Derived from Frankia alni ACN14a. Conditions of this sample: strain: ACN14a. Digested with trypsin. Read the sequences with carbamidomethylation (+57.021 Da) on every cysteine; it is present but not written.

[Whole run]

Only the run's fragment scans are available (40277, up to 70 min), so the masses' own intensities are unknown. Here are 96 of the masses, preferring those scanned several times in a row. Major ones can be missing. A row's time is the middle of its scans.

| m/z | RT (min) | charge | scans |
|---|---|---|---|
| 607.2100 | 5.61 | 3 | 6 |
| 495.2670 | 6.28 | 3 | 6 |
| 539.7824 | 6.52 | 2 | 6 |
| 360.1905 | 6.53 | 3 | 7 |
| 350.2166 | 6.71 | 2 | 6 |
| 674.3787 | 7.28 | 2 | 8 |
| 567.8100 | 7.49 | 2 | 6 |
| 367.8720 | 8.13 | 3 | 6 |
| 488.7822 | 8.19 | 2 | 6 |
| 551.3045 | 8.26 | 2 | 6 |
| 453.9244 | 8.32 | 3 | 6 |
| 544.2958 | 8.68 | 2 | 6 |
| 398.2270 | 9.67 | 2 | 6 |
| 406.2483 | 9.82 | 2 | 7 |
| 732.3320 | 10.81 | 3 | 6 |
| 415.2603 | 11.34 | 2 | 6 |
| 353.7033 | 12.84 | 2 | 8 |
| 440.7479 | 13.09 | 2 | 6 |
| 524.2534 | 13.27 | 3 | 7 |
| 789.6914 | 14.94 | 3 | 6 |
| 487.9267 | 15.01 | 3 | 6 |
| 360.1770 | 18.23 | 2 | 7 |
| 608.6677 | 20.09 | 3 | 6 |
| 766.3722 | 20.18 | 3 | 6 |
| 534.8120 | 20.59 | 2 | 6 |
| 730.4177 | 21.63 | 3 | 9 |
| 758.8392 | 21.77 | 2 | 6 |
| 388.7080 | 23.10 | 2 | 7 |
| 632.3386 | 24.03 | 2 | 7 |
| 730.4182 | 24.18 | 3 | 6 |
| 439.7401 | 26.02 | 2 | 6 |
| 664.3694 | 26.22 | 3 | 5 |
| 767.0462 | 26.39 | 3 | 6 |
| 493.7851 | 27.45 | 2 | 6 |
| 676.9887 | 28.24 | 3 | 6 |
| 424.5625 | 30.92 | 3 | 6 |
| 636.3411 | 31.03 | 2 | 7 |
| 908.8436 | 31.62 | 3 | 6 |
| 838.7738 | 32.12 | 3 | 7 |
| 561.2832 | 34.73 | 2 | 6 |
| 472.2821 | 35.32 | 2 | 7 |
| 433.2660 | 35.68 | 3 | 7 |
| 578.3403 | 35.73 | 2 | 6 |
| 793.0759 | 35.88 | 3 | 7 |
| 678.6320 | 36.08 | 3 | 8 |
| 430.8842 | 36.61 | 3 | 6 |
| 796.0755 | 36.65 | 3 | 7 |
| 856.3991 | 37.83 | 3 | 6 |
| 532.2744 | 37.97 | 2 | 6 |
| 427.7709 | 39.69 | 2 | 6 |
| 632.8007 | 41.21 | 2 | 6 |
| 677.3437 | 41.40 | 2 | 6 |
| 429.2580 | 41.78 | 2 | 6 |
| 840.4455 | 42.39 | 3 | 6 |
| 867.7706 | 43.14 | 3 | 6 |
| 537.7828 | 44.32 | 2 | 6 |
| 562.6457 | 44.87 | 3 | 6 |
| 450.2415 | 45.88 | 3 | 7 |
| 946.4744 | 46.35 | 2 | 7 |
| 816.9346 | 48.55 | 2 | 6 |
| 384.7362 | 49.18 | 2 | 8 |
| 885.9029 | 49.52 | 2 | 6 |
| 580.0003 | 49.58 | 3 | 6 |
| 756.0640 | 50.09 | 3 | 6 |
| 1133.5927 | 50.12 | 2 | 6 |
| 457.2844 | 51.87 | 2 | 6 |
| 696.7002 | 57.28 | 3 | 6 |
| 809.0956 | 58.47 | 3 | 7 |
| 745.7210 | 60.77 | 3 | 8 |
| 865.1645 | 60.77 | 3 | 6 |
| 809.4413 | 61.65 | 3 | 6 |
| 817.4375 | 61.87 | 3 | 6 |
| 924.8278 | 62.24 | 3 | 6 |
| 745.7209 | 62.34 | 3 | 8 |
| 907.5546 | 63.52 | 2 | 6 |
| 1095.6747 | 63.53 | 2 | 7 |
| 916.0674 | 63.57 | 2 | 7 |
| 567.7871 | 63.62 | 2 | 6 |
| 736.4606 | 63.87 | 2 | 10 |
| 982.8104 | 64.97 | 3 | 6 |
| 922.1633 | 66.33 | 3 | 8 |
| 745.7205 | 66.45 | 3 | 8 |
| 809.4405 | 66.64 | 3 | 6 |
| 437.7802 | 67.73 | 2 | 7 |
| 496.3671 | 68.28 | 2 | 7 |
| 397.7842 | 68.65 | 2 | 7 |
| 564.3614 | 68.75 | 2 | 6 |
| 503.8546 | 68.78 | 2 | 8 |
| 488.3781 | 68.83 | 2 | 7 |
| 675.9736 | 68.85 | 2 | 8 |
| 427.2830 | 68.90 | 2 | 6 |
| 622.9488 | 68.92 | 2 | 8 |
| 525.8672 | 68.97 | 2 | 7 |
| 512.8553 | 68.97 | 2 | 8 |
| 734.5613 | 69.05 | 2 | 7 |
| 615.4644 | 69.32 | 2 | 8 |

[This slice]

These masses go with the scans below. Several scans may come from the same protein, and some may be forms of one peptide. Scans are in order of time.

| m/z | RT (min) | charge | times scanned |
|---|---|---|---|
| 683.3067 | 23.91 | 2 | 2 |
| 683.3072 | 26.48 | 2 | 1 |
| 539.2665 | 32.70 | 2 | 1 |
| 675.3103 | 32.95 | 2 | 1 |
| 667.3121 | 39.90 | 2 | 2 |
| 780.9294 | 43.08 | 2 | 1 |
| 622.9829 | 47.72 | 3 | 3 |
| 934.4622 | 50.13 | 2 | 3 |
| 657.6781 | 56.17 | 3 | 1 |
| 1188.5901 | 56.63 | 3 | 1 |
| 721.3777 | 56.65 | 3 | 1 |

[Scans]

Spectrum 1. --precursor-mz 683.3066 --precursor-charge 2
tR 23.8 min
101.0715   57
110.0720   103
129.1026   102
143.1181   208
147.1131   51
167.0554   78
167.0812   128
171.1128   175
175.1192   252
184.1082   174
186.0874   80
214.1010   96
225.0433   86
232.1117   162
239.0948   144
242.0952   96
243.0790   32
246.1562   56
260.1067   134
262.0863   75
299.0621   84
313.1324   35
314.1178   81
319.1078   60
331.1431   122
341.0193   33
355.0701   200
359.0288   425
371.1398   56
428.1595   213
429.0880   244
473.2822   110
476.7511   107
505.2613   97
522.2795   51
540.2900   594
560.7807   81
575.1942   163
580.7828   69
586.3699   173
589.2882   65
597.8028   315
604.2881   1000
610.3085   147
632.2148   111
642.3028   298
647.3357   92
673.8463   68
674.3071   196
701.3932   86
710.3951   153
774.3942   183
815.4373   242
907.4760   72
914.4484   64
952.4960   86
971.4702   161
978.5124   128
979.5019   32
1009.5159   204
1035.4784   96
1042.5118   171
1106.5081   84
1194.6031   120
Proposed sequence: QMAGGM(+15.99)GLPGGM(+15.99)AR - probable, 90%
Protein: Signal recognition particle protein (ffh, Q0RDP1)
Peak assignments:
101.0715   57 a1+
110.0720   103 unassigned
129.1026   102 unassigned
143.1181   208 unassigned
147.1131   51 unassigned
167.0554   78 unassigned
167.0812   128 unassigned
171.1128   175 unassigned
175.1192   252 y1+
184.1082   174 unassigned
186.0874   80 int(AGG)
214.1010   96 unassigned
225.0433   86 unassigned
232.1117   162 a2+
239.0948   144 unassigned
242.0952   96 b2-H2O+
243.0790   32 b2-NH3+
246.1562   56 y2+
260.1067   134 b2+
262.0863   75 int(GGM(+15.99))
299.0621   84 unassigned
313.1324   35 b3-H2O+
314.1178   81 b3-NH3+
319.1078   60 int(GGM(+15.99)G)
331.1431   122 b3+
341.0193   33 unassigned
355.0701   200 unassigned
359.0288   425 unassigned
371.1398   56 b4-NH3+
428.1595   213 b5-NH3+
429.0880   244 unassigned
473.2822   110 unassigned
476.7511   107 unassigned
505.2613   97 unassigned
522.2795   51 unassigned
540.2900   594 y6-CH4SO+
560.7807   81 unassigned
575.1942   163 b6-NH3+
580.7828   69 unassigned
586.3699   173 unassigned
589.2882   65 unassigned
597.8028   315 unassigned
604.2881   1000 y6+
610.3085   147 unassigned
632.2148   111 b7-NH3+
642.3028   298 unassigned
647.3357   92 unassigned
673.8463   68 unassigned
674.3071   196 parent-H2O++
701.3932   86 unassigned
710.3951   153 y8-CH4SO+
774.3942   183 y8+
815.4373   242 unassigned
907.4760   72 unassigned
914.4484   64 y10-CH4SO+
952.4960   86 unassigned
971.4702   161 y11-CH4SO+
978.5124   128 unassigned
979.5019   32 unassigned
1009.5159   204 unassigned
1035.4784   96 y11+
1042.5118   171 y12-CH4SO+
1106.5081   84 y12+
1194.6031   120 unassigned
Another precursor seems to contribute: AVGQGHNDLGGLAR (2+), giving b2+ 171.1128, y5+ 473.2822, y6+ 586.3699, y7+ 701.3932, y8+ 815.4373, y9+ 952.4960, y10+ 1009.5159, y12+ 1194.6031

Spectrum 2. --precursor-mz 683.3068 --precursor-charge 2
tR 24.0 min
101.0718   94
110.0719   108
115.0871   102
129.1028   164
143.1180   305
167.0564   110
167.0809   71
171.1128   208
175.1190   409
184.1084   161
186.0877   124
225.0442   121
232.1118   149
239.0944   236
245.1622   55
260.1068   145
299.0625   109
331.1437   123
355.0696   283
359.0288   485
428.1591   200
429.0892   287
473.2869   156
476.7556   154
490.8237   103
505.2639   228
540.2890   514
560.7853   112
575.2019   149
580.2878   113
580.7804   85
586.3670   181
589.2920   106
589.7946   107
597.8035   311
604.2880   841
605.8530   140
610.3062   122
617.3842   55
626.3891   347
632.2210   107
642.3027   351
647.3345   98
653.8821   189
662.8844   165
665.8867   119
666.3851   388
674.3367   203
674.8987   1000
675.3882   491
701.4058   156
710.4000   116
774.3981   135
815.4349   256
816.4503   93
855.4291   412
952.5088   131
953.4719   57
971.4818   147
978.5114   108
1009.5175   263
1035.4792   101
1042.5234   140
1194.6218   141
Same precursor as scan 1 and at about the same time. Shared peaks include scan 1's b2+, b3+, y1+, y6+, y8+ and y11+.
Proposed sequence: QMAGGM(+15.99)GLPGGM(+15.99)AR - probable, 90%
Protein: Signal recognition particle protein (ffh, Q0RDP1)
Peak assignments:
101.0718   94 a1+
110.0719   108 unassigned
115.0871   102 unassigned
129.1028   164 unassigned
143.1180   305 unassigned
167.0564   110 unassigned
167.0809   71 unassigned
171.1128   208 unassigned
175.1190   409 y1+
184.1084   161 unassigned
186.0877   124 unassigned
225.0442   121 unassigned
232.1118   149 a2+
239.0944   236 unassigned
245.1622   55 unassigned
260.1068   145 b2+
299.0625   109 unassigned
331.1437   123 b3+
355.0696   283 unassigned
359.0288   485 unassigned
428.1591   200 b5-NH3+
429.0892   287 unassigned
473.2869   156 unassigned
476.7556   154 unassigned
490.8237   103 unassigned
505.2639   228 unassigned
540.2890   514 y6-CH4SO+
560.7853   112 unassigned
575.2019   149 b6-NH3+
580.2878   113 unassigned
580.7804   85 unassigned
586.3670   181 unassigned
589.2920   106 unassigned
589.7946   107 unassigned
597.8035   311 unassigned
604.2880   841 y6+
605.8530   140 unassigned
610.3062   122 unassigned
617.3842   55 unassigned
626.3891   347 unassigned
632.2210   107 b7-NH3+
642.3027   351 unassigned
647.3345   98 unassigned
653.8821   189 unassigned
662.8844   165 unassigned
665.8867   119 unassigned
666.3851   388 unassigned
674.3367   203 unassigned
674.8987   1000 unassigned
675.3882   491 unassigned
701.4058   156 unassigned
710.4000   116 y8-CH4SO+
774.3981   135 y8+
815.4349   256 unassigned
816.4503   93 unassigned
855.4291   412 unassigned
952.5088   131 unassigned
953.4719   57 unassigned
971.4818   147 unassigned
978.5114   108 unassigned
1009.5175   263 unassigned
1035.4792   101 y11+
1042.5234   140 unassigned
1194.6218   141 unassigned
Another precursor seems to contribute: AVGQGHNDLGGLAR (2+), giving b2+ 171.1128, y5+ 473.2869, y6+ 586.3670, y8+ 815.4349, y10+ 1009.5175

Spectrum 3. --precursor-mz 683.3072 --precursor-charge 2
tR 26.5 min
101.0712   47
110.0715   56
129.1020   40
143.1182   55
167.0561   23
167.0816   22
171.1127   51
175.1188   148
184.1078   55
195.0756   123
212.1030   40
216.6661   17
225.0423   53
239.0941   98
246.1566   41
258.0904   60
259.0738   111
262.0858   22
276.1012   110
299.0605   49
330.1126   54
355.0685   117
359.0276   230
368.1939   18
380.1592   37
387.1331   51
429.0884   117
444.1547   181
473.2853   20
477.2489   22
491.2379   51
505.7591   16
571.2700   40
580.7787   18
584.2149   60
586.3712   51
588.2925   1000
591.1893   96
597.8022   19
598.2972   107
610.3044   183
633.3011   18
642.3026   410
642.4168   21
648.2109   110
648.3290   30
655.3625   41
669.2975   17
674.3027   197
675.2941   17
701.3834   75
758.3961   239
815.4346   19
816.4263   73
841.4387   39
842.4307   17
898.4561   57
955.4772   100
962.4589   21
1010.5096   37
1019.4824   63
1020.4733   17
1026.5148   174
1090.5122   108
Proposed sequence: QM(+15.99)AGGM(+15.99)GLPGGMAR - confident, 99%
Protein: Signal recognition particle protein (ffh, Q0RDP1)
Peak assignments:
101.0712   47 a1+
110.0715   56 unassigned
129.1020   40 unassigned
143.1182   55 int(GL-CO)
167.0561   23 unassigned
167.0816   22 unassigned
171.1127   51 int(GL)
175.1188   148 y1+
184.1078   55 unassigned
195.0756   123 unassigned
212.1030   40 b2-CH4SO+
216.6661   17 unassigned
225.0423   53 unassigned
239.0941   98 unassigned
246.1566   41 y2+
258.0904   60 b2-H2O+
259.0738   111 b2-NH3+
262.0858   22 int(GGM(+15.99))
276.1012   110 b2+
299.0605   49 unassigned
330.1126   54 b3-NH3+
355.0685   117 unassigned
359.0276   230 unassigned
368.1939   18 unassigned
380.1592   37 unassigned
387.1331   51 b4-NH3+
429.0884   117 unassigned
444.1547   181 b5-NH3+
473.2853   20 unassigned
477.2489   22 unassigned
491.2379   51 y5+
505.7591   16 unassigned
571.2700   40 y6-NH3+
580.7787   18 unassigned
584.2149   60 unassigned
586.3712   51 unassigned
588.2925   1000 y6+
591.1893   96 b6-NH3+
597.8022   19 unassigned
598.2972   107 unassigned
610.3044   183 unassigned
633.3011   18 unassigned
642.3026   410 unassigned
642.4168   21 unassigned
648.2109   110 b7-NH3+
648.3290   30 unassigned
655.3625   41 unassigned
669.2975   17 unassigned
674.3027   197 parent-H2O++
675.2941   17 unassigned
701.3834   75 y7+
758.3961   239 y8+
815.4346   19 unassigned
816.4263   73 unassigned
841.4387   39 y9-CH4SO+
842.4307   17 unassigned
898.4561   57 y10-CH4SO+
955.4772   100 y11-CH4SO+
962.4589   21 y10+
1010.5096   37 unassigned
1019.4824   63 y11+
1020.4733   17 unassigned
1026.5148   174 y12-CH4SO+
1090.5122   108 y12+

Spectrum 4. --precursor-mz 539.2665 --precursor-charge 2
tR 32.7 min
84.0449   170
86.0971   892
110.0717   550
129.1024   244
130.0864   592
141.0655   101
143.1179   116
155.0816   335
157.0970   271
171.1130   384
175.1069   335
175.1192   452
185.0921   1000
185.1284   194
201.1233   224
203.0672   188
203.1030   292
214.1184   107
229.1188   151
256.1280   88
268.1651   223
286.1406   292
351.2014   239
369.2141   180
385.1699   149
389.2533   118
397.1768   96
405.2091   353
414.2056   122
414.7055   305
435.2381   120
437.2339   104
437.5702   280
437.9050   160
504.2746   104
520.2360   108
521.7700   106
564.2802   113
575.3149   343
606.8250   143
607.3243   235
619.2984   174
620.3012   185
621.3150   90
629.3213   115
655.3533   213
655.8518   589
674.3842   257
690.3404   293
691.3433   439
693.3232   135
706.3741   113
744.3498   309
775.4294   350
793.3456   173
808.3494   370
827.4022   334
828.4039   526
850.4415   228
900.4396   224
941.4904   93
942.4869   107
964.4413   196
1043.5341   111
Proposed sequence: LGVDEELM(+15.99)R - confident, 99%
Protein: Signal recognition particle protein (ffh, Q0RDP1)
Peak assignments:
84.0449   170 E-H2O immonium
86.0971   892 L/I immonium
110.0717   550 unassigned
129.1024   244 unassigned
130.0864   592 unassigned
141.0655   101 unassigned
143.1179   116 a2+
155.0816   335 unassigned
157.0970   271 unassigned
171.1130   384 b2+
175.1069   335 unassigned
175.1192   452 y1+
185.0921   1000 unassigned
185.1284   194 unassigned
201.1233   224 unassigned
203.0672   188 unassigned
203.1030   292 unassigned
214.1184   107 unassigned
229.1188   151 unassigned
256.1280   88 unassigned
268.1651   223 unassigned
286.1406   292 unassigned
351.2014   239 unassigned
369.2141   180 unassigned
385.1699   149 unassigned
389.2533   118 unassigned
397.1768   96 unassigned
405.2091   353 unassigned
414.2056   122 unassigned
414.7055   305 unassigned
435.2381   120 y3+
437.2339   104 unassigned
437.5702   280 unassigned
437.9050   160 unassigned
504.2746   104 unassigned
520.2360   108 unassigned
521.7700   106 unassigned
564.2802   113 y4+
575.3149   343 unassigned
606.8250   143 unassigned
607.3243   235 unassigned
619.2984   174 unassigned
620.3012   185 unassigned
621.3150   90 unassigned
629.3213   115 y5-CH4SO+
655.3533   213 unassigned
655.8518   589 unassigned
674.3842   257 unassigned
690.3404   293 unassigned
691.3433   439 unassigned
693.3232   135 y5+
706.3741   113 unassigned
744.3498   309 y6-CH4SO+
775.4294   350 unassigned
793.3456   173 unassigned
808.3494   370 y6+
827.4022   334 unassigned
828.4039   526 unassigned
850.4415   228 unassigned
900.4396   224 y8-CH4SO+
941.4904   93 unassigned
942.4869   107 unassigned
964.4413   196 y8+
1043.5341   111 unassigned
Another precursor seems to contribute: SDVTVADTLR (2+), giving b2+ 203.0672, y3+ 389.2533, y4+ 504.2746, y5+ 575.3149, y6+ 674.3842, y7+ 775.4294

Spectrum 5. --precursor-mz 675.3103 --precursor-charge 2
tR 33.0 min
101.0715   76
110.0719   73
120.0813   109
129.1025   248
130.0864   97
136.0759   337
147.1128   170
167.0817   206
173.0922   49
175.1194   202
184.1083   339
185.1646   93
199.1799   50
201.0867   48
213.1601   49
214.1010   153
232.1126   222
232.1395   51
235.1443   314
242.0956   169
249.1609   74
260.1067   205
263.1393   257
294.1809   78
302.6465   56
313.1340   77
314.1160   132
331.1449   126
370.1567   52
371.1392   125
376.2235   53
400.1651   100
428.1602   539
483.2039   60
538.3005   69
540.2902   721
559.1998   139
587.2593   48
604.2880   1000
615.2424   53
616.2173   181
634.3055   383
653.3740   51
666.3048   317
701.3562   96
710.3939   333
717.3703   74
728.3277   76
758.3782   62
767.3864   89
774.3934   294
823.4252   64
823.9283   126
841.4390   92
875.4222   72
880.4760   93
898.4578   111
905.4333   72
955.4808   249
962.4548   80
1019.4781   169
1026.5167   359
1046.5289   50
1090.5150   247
Against scan 1, this peptide measures about 15.99 Da lighter. Shared peaks include that scan's b2+, b3+, y1+, y6+ and y8+. Moved by the same mass: that scan's y11+ to 1019.4781, y12+ to 1090.5150.
Proposed sequence: QMAGGMGLPGGM(+15.99)AR - confident, 99%
Protein: Signal recognition particle protein (ffh, Q0RDP1)
Peak assignments:
101.0715   76 a1+
110.0719   73 unassigned
120.0813   109 unassigned
129.1025   248 unassigned
130.0864   97 unassigned
136.0759   337 unassigned
147.1128   170 unassigned
167.0817   206 unassigned
173.0922   49 unassigned
175.1194   202 y1+
184.1083   339 unassigned
185.1646   93 unassigned
199.1799   50 unassigned
201.0867   48 unassigned
213.1601   49 unassigned
214.1010   153 unassigned
232.1126   222 a2+
232.1395   51 unassigned
235.1443   314 unassigned
242.0956   169 b2-H2O+
249.1609   74 unassigned
260.1067   205 b2+
263.1393   257 unassigned
294.1809   78 unassigned
302.6465   56 unassigned
313.1340   77 b3-H2O+
314.1160   132 b3-NH3+
331.1449   126 b3+
370.1567   52 b4-H2O+
371.1392   125 b4-NH3+
376.2235   53 unassigned
400.1651   100 unassigned
428.1602   539 b5-NH3+
483.2039   60 unassigned
538.3005   69 unassigned
540.2902   721 y6-CH4SO+
559.1998   139 b6-NH3+
587.2593   48 y6-NH3+
604.2880   1000 y6+
615.2424   53 b7-H2O+
616.2173   181 b7-NH3+
634.3055   383 unassigned
653.3740   51 y7-CH4SO+
666.3048   317 parent-H2O++
701.3562   96 unassigned
710.3939   333 y8-CH4SO+
717.3703   74 y7+
728.3277   76 b8-H2O+
758.3782   62 unassigned
767.3864   89 unassigned
774.3934   294 y8+
823.4252   64 unassigned
823.9283   126 unassigned
841.4390   92 y9-CH4SO+
875.4222   72 unassigned
880.4760   93 unassigned
898.4578   111 y10-CH4SO+
905.4333   72 y9+
955.4808   249 y11-CH4SO+
962.4548   80 y10+
1019.4781   169 y11+
1026.5167   359 y12-CH4SO+
1046.5289   50 unassigned
1090.5150   247 y12+

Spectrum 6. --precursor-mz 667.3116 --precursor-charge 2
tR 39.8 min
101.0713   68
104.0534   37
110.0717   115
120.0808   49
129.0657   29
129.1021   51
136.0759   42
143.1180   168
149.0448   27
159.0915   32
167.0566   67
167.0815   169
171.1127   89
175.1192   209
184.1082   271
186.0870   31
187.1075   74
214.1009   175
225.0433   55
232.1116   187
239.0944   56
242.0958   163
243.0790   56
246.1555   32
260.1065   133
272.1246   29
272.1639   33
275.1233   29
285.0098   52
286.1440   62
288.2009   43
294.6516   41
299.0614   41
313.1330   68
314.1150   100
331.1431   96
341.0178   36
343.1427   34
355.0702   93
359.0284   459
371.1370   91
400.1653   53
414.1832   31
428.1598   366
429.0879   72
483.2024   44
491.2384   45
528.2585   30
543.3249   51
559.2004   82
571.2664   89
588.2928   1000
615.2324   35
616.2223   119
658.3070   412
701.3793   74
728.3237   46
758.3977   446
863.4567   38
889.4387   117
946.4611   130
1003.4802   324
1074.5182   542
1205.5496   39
Relative to scan 5, this peptide measures about 16.00 Da lighter. The peaks in common include scan 5's b2+, b3+ and y1+. Moved by the same mass: that scan's y6+ to 588.2928, y7+ to 701.3793, y8+ to 758.3977, y9+ to 889.4387, y10+ to 946.4611.
Proposed sequence: QMAGGMGLPGGMAR - confident, 99%
Protein: Signal recognition particle protein (ffh, Q0RDP1)
Peak assignments:
101.0713   68 a1+
104.0534   37 M immonium
110.0717   115 unassigned
120.0808   49 unassigned
129.0657   29 int(AG)
129.1021   51 unassigned
136.0759   42 unassigned
143.1180   168 int(GL-CO)
149.0448   27 unassigned
159.0915   32 unassigned
167.0566   67 unassigned
167.0815   169 unassigned
171.1127   89 int(GL)
175.1192   209 y1+
184.1082   271 unassigned
186.0870   31 int(AGG)
187.1075   74 unassigned
214.1009   175 unassigned
225.0433   55 unassigned
232.1116   187 a2+
239.0944   56 unassigned
242.0958   163 b2-H2O+
243.0790   56 b2-NH3+
246.1555   32 y2+
260.1065   133 b2+
272.1246   29 unassigned
272.1639   33 unassigned
275.1233   29 unassigned
285.0098   52 unassigned
286.1440   62 unassigned
288.2009   43 unassigned
294.6516   41 unassigned
299.0614   41 unassigned
313.1330   68 b3-H2O+
314.1150   100 b3-NH3+
331.1431   96 b3+
341.0178   36 unassigned
343.1427   34 int(PGGM)
355.0702   93 unassigned
359.0284   459 unassigned
371.1370   91 b4-NH3+
400.1653   53 unassigned
414.1832   31 int(PGGMA)
428.1598   366 b5-NH3+
429.0879   72 unassigned
483.2024   44 unassigned
491.2384   45 y5+
528.2585   30 unassigned
543.3249   51 unassigned
559.2004   82 b6-NH3+
571.2664   89 y6-NH3+
588.2928   1000 y6+
615.2324   35 b7-H2O+
616.2223   119 b7-NH3+
658.3070   412 parent-H2O++
701.3793   74 y7+
728.3237   46 b8-H2O+
758.3977   446 y8+
863.4567   38 unassigned
889.4387   117 y9+
946.4611   130 y10+
1003.4802   324 y11+
1074.5182   542 y12+
1205.5496   39 y13+

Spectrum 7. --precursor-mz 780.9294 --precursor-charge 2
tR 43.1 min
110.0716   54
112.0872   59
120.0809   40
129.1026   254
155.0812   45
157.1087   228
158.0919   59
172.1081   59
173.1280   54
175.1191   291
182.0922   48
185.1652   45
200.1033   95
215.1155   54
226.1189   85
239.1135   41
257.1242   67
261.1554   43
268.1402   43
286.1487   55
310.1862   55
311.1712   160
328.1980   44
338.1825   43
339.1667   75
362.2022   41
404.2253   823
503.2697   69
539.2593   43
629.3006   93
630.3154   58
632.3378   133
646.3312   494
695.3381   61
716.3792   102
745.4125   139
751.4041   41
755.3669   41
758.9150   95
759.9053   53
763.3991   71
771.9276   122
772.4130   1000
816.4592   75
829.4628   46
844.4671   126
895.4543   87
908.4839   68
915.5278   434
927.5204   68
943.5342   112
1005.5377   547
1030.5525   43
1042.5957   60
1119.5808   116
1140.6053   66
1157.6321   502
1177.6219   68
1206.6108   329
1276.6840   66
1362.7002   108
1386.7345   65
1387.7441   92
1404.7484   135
Proposed sequence: RQVFDVVVVDTAGR - confident, 99%
Protein: Signal recognition particle protein (ffh, Q0RDP1)
Peak assignments:
110.0716   54 unassigned
112.0872   59 R-NH3 immonium
120.0809   40 F immonium
129.1026   254 unassigned
155.0812   45 unassigned
157.1087   228 y1-H2O+
158.0919   59 y1-NH3+
172.1081   59 unassigned
173.1280   54 unassigned
175.1191   291 y1+
182.0922   48 unassigned
185.1652   45 unassigned
200.1033   95 unassigned
215.1155   54 y2-NH3+
226.1189   85 unassigned
239.1135   41 unassigned
257.1242   67 unassigned
261.1554   43 unassigned
268.1402   43 b2-NH3+
286.1487   55 y3-NH3+
310.1862   55 unassigned
311.1712   160 unassigned
328.1980   44 unassigned
338.1825   43 unassigned
339.1667   75 unassigned
362.2022   41 unassigned
404.2253   823 y4+
503.2697   69 unassigned
539.2593   43 unassigned
629.3006   93 b5-NH3+
630.3154   58 unassigned
632.3378   133 unassigned
646.3312   494 b5+
695.3381   61 unassigned
716.3792   102 unassigned
745.4125   139 unassigned
751.4041   41 unassigned
755.3669   41 unassigned
758.9150   95 unassigned
759.9053   53 unassigned
763.3991   71 unassigned
771.9276   122 parent-H2O++
772.4130   1000 parent-NH3++
816.4592   75 y8+
829.4628   46 unassigned
844.4671   126 b7+
895.4543   87 unassigned
908.4839   68 unassigned
915.5278   434 y9+
927.5204   68 unassigned
943.5342   112 b8+
1005.5377   547 unassigned
1030.5525   43 y10+
1042.5957   60 b9+
1119.5808   116 unassigned
1140.6053   66 b10-NH3+
1157.6321   502 b10+
1177.6219   68 y11+
1206.6108   329 unassigned
1276.6840   66 y12+
1362.7002   108 unassigned
1386.7345   65 b13+
1387.7441   92 b13+ 13C
1404.7484   135 y13+
Another precursor seems to contribute: QAGVSNPYLSQIER (2+), giving b2+ 200.1033, b3+ 257.1242, y5+ 632.3378, y7+ 908.4839, y8+ 1005.5377, y9+ 1119.5808, y10+ 1206.6108, y12+ 1362.7002

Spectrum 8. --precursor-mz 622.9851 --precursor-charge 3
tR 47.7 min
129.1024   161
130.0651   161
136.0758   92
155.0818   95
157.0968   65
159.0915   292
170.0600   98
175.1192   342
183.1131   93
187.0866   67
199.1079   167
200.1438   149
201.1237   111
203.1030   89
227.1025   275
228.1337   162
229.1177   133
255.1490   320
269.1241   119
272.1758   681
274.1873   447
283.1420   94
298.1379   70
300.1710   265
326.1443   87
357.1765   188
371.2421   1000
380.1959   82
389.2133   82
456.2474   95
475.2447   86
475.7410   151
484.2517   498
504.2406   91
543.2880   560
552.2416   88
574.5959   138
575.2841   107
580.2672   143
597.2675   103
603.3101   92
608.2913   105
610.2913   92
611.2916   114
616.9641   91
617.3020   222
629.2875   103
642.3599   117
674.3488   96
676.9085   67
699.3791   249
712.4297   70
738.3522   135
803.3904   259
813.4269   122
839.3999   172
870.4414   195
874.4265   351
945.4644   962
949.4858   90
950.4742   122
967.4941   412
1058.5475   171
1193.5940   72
Proposed sequence: AGVEVFAPEPGNGVGDPVR - confident, 99%
Protein: Signal recognition particle protein (ffh, Q0RDP1)
Peak assignments:
129.1024   161 int(GV-CO)
130.0651   161 unassigned
136.0758   92 unassigned
155.0818   95 int(PG)
157.0968   65 int(GV)
159.0915   292 unassigned
170.0600   98 unassigned
175.1192   342 y1+
183.1131   93 unassigned
187.0866   67 unassigned
199.1079   167 int(PE-CO)
200.1438   149 unassigned
201.1237   111 int(VE-CO)
203.1030   89 unassigned
227.1025   275 int(PE)
228.1337   162 b3+
229.1177   133 int(VE)
255.1490   320 unassigned
269.1241   119 int(PGN)
272.1758   681 unassigned
274.1873   447 y2+
283.1420   94 unassigned
298.1379   70 int(APE)
300.1710   265 unassigned
326.1443   87 int(PGNG)
357.1765   188 b4+
371.2421   1000 y3+
380.1959   82 unassigned
389.2133   82 unassigned
456.2474   95 b5+
475.2447   86 y10-H2O++
475.7410   151 y10-NH3++
484.2517   498 y10++
504.2406   91 unassigned
543.2880   560 y5+
552.2416   88 int(PEPGNG)
574.5959   138 unassigned
575.2841   107 unassigned
580.2672   143 unassigned
597.2675   103 unassigned
603.3101   92 b6+
608.2913   105 unassigned
610.2913   92 unassigned
611.2916   114 unassigned
616.9641   91 unassigned
617.3020   222 parent-NH3+++
629.2875   103 unassigned
642.3599   117 y6+
674.3488   96 b7+
676.9085   67 unassigned
699.3791   249 y7+
712.4297   70 unassigned
738.3522   135 unassigned
803.3904   259 unassigned
813.4269   122 y8+
839.3999   172 unassigned
870.4414   195 y9+
874.4265   351 unassigned
945.4644   962 unassigned
949.4858   90 y10-H2O+
950.4742   122 y10-NH3+
967.4941   412 y10+
1058.5475   171 unassigned
1193.5940   72 y12+

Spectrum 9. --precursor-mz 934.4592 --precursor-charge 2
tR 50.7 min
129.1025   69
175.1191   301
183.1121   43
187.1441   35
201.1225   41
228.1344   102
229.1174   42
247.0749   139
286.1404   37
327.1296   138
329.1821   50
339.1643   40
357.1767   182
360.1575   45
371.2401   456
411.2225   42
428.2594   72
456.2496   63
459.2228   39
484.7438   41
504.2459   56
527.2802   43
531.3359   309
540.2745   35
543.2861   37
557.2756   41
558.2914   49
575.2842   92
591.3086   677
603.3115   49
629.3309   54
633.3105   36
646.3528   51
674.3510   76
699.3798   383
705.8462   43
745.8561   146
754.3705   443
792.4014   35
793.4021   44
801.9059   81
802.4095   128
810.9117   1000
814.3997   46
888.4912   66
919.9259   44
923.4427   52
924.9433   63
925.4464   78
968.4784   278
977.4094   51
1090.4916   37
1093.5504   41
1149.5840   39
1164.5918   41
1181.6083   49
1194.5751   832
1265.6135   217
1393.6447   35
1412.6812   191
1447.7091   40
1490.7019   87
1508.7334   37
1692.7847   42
Relative to scan 8, this peptide measures about 0.97 Da heavier. Shared peaks include that scan's b4+, b5+, b6+, b7+, y1+, y3+, y5+ and y7+. Moved by the same mass, divided by the ion's charge: scan 8's y8+ to 814.3997, y10+ to 968.4784, y10++ to 484.7438, y12+ to 1194.5751.
Proposed sequence: AGVEVFAPEPGN(+0.98)GVGDPVR - confident, 99%
Protein: Signal recognition particle protein (ffh, Q0RDP1)
Peak assignments:
129.1025   69 unassigned
175.1191   301 y1+
183.1121   43 unassigned
187.1441   35 unassigned
201.1225   41 int(VE-CO)
228.1344   102 b3+
229.1174   42 int(VE)
247.0749   139 unassigned
286.1404   37 int(GVE)
327.1296   138 int(PGN(+0.98)G)
329.1821   50 a4+
339.1643   40 b4-H2O+
357.1767   182 b4+
360.1575   45 unassigned
371.2401   456 y3+
411.2225   42 unassigned
428.2594   72 unassigned
456.2496   63 b5+
459.2228   39 unassigned
484.7438   41 y10++
504.2459   56 unassigned
527.2802   43 unassigned
531.3359   309 unassigned
540.2745   35 unassigned
543.2861   37 y5+
557.2756   41 unassigned
558.2914   49 unassigned
575.2842   92 unassigned
591.3086   677 unassigned
603.3115   49 b6+
629.3309   54 unassigned
633.3105   36 y13++
646.3528   51 a7+
674.3510   76 b7+
699.3798   383 y7+
705.8462   43 unassigned
745.8561   146 unassigned
754.3705   443 unassigned
792.4014   35 unassigned
793.4021   44 unassigned
801.9059   81 unassigned
802.4095   128 unassigned
810.9117   1000 unassigned
814.3997   46 y8+
888.4912   66 unassigned
919.9259   44 unassigned
923.4427   52 unassigned
924.9433   63 unassigned
925.4464   78 unassigned
968.4784   278 y10+
977.4094   51 unassigned
1090.4916   37 unassigned
1093.5504   41 unassigned
1149.5840   39 unassigned
1164.5918   41 unassigned
1181.6083   49 unassigned
1194.5751   832 y12+
1265.6135   217 y13+
1393.6447   35 unassigned
1412.6812   191 y14+
1447.7091   40 unassigned
1490.7019   87 unassigned
1508.7334   37 unassigned
1692.7847   42 unassigned

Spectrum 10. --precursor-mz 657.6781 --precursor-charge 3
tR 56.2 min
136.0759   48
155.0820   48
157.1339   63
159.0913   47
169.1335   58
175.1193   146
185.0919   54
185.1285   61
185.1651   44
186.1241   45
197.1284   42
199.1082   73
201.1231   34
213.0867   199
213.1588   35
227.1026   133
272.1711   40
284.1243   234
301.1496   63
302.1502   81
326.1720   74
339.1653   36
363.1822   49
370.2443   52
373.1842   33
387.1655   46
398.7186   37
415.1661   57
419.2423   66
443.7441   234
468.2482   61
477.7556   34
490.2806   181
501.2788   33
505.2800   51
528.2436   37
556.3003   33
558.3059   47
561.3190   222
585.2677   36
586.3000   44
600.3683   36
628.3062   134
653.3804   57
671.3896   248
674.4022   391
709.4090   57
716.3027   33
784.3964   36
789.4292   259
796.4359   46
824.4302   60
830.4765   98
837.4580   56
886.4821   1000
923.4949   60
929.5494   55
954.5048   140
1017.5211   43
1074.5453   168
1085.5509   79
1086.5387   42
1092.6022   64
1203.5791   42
Proposed sequence: LGKAPGFPEGMPDLAALMR - confident, 99%
Protein: Signal recognition particle protein (ffh, Q0RDP1)
Peak assignments:
136.0759   48 unassigned
155.0820   48 int(PG)
157.1339   63 int(LA-CO)
159.0913   47 unassigned
169.1335   58 unassigned
175.1193   146 y1+
185.0919   54 int(PD-CO)
185.1285   61 int(LA)
185.1651   44 unassigned
186.1241   45 int(GK)
197.1284   42 unassigned
199.1082   73 int(PE-CO)
201.1231   34 unassigned
213.0867   199 int(PD)
213.1588   35 unassigned
227.1026   133 int(PE)
272.1711   40 unassigned
284.1243   234 int(PEG)
301.1496   63 unassigned
302.1502   81 int(PGF)
326.1720   74 int(PDL)
339.1653   36 unassigned
363.1822   49 unassigned
370.2443   52 b4+
373.1842   33 int(APGF)
387.1655   46 unassigned
398.7186   37 unassigned
415.1661   57 int(PEGM)
419.2423   66 y3+
443.7441   234 y8++
468.2482   61 int(PDLAA)
477.7556   34 b10++
490.2806   181 y4+
501.2788   33 unassigned
505.2800   51 unassigned
528.2436   37 int(PGFPE)
556.3003   33 unassigned
558.3059   47 unassigned
561.3190   222 y5+
585.2677   36 int(PGFPEG)
586.3000   44 unassigned
600.3683   36 unassigned
628.3062   134 unassigned
653.3804   57 b7-H2O+
671.3896   248 b7+
674.4022   391 y6+
709.4090   57 unassigned
716.3027   33 unassigned
784.3964   36 unassigned
789.4292   259 y7+
796.4359   46 unassigned
824.4302   60 b17-H2O++
830.4765   98 unassigned
837.4580   56 unassigned
886.4821   1000 y8+
923.4949   60 unassigned
929.5494   55 unassigned
954.5048   140 b10+
1017.5211   43 y9+
1074.5453   168 y10+
1085.5509   79 b11+
1086.5387   42 unassigned
1092.6022   64 unassigned
1203.5791   42 y11+

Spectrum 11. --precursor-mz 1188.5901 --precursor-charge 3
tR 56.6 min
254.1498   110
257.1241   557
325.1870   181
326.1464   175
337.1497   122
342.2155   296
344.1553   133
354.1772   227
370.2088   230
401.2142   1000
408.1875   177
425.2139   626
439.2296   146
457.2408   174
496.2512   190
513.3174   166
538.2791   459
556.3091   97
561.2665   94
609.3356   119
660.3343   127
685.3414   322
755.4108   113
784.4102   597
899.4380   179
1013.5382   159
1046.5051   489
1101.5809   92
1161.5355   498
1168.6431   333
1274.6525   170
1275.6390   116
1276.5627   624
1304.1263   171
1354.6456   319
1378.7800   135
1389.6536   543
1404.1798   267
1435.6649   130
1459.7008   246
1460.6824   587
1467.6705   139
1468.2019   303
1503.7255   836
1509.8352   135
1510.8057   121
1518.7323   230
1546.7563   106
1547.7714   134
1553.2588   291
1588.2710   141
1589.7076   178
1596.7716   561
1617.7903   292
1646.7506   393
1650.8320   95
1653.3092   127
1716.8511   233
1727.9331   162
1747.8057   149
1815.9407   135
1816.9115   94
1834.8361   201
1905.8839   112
Proposed sequence: GGAALSVAQVTGRPIMFASTGEALDDFDVFHPER with an M+2 precursor - confident, 99%
Protein: Signal recognition particle protein (ffh, Q0RDP1)
Peak assignments:
254.1498   110 unassigned
257.1241   557 b4+
325.1870   181 unassigned
326.1464   175 unassigned
337.1497   122 unassigned
342.2155   296 a5+
344.1553   133 unassigned
354.1772   227 unassigned
370.2088   230 b5+
401.2142   1000 y3+
408.1875   177 unassigned
425.2139   626 unassigned
439.2296   146 b6-H2O+
457.2408   174 b6+
496.2512   190 unassigned
513.3174   166 unassigned
538.2791   459 y4+
556.3091   97 b7+
561.2665   94 unassigned
609.3356   119 b8-H2O+
660.3343   127 unassigned
685.3414   322 y5+
755.4108   113 b9+
784.4102   597 y6+
899.4380   179 y7+
1013.5382   159 unassigned
1046.5051   489 y8+
1101.5809   92 unassigned
1161.5355   498 y9+
1168.6431   333 b13+
1274.6525   170 unassigned
1275.6390   116 unassigned
1276.5627   624 y10+
1304.1263   171 y23++
1354.6456   319 y24++
1378.7800   135 b15+
1389.6536   543 y11+
1404.1798   267 y25++
1435.6649   130 unassigned
1459.7008   246 y26-NH3++
1460.6824   587 y12+
1467.6705   139 unassigned
1468.2019   303 y26++
1503.7255   836 y27++
1509.8352   135 b16+
1510.8057   121 unassigned
1518.7323   230 unassigned
1546.7563   106 unassigned
1547.7714   134 unassigned
1553.2588   291 y28++
1588.2710   141 y29-NH3++
1589.7076   178 y13+
1596.7716   561 y29++
1617.7903   292 unassigned
1646.7506   393 y14+
1650.8320   95 unassigned
1653.3092   127 y30++
1716.8511   233 unassigned
1727.9331   162 b18+
1747.8057   149 y15+
1815.9407   135 unassigned
1816.9115   94 unassigned
1834.8361   201 y16+
1905.8839   112 y17+

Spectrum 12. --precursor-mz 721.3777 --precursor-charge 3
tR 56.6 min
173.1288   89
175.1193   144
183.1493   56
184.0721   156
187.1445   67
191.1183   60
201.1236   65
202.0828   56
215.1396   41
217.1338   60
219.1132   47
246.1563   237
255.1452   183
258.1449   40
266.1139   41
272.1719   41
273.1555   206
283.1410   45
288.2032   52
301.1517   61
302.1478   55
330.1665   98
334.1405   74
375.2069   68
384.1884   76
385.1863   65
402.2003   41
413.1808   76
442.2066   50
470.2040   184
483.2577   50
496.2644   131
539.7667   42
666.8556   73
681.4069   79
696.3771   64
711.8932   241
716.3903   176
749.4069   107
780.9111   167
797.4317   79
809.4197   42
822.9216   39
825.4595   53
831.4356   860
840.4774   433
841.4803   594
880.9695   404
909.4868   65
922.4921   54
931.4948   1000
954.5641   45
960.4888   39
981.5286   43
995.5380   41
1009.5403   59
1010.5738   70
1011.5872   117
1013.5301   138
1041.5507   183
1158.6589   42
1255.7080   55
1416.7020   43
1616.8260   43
Proposed sequence: GSGVTVTEVNQLLDRFAEAR - confident, 99%
Protein: Signal recognition particle protein (ffh, Q0RDP1)
Peak assignments:
173.1288   89 int(VT-CO)
175.1193   144 y1+
183.1493   56 unassigned
184.0721   156 b3-H2O+
187.1445   67 unassigned
191.1183   60 int(FA-CO)
201.1236   65 int(VT)
202.0828   56 b3+
215.1396   41 unassigned
217.1338   60 unassigned
219.1132   47 int(FA)
246.1563   237 y2+
255.1452   183 unassigned
258.1449   40 int(GVT)
266.1139   41 unassigned
272.1719   41 unassigned
273.1555   206 a4+
283.1410   45 b4-H2O+
288.2032   52 unassigned
301.1517   61 b4+
302.1478   55 unassigned
330.1665   98 int(VTE)
334.1405   74 unassigned
375.2069   68 y6++
384.1884   76 b5-H2O+
385.1863   65 unassigned
402.2003   41 b5+
413.1808   76 unassigned
442.2066   50 unassigned
470.2040   184 unassigned
483.2577   50 b6-H2O+
496.2644   131 unassigned
539.7667   42 unassigned
666.8556   73 y11++
681.4069   79 unassigned
696.3771   64 unassigned
711.8932   241 unassigned
716.3903   176 y12++
749.4069   107 y6+
780.9111   167 y13++
797.4317   79 unassigned
809.4197   42 unassigned
822.9216   39 y14-NH3++
825.4595   53 unassigned
831.4356   860 y14++
840.4774   433 unassigned
841.4803   594 unassigned
880.9695   404 y15++
909.4868   65 unassigned
922.4921   54 y16-H2O++
931.4948   1000 y16++
954.5641   45 unassigned
960.4888   39 y8-NH3+
981.5286   43 unassigned
995.5380   41 unassigned
1009.5403   59 y18++
1010.5738   70 unassigned
1011.5872   117 unassigned
1013.5301   138 unassigned
1041.5507   183 unassigned
1158.6589   42 unassigned
1255.7080   55 unassigned
1416.7020   43 unassigned
1616.8260   43 unassigned

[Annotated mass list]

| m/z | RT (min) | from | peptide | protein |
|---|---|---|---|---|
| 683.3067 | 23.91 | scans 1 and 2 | QMAGGM(+15.99)GLPGGM(+15.99)AR | ffh |
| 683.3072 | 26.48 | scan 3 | QM(+15.99)AGGM(+15.99)GLPGGMAR | ffh |
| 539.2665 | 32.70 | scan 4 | LGVDEELM(+15.99)R | ffh |
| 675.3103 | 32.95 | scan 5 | QMAGGMGLPGGM(+15.99)AR | ffh |
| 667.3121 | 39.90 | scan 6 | QMAGGMGLPGGMAR | ffh |
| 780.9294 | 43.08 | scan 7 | RQVFDVVVVDTAGR | ffh |
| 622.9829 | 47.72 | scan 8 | AGVEVFAPEPGNGVGDPVR | ffh |
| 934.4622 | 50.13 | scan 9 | AGVEVFAPEPGN(+0.98)GVGDPVR | ffh |
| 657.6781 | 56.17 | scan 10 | LGKAPGFPEGMPDLAALMR | ffh |
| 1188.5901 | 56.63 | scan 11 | GGAALSVAQVTGRPIMFASTGEALDDFDVFHPER with an M+2 precursor | ffh |
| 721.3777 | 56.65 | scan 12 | GSGVTVTEVNQLLDRFAEAR | ffh |

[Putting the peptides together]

- Scans 1, 2, 3, 4, 5, 6, 7, 8, 9, 10, 11 and 12: 7 peptides of Signal recognition particle protein (ffh, Q0RDP1). These scans cover residues 154-172, 183-205, 258-291, 405-424, 429-442 and 482-500 of its 517 residues.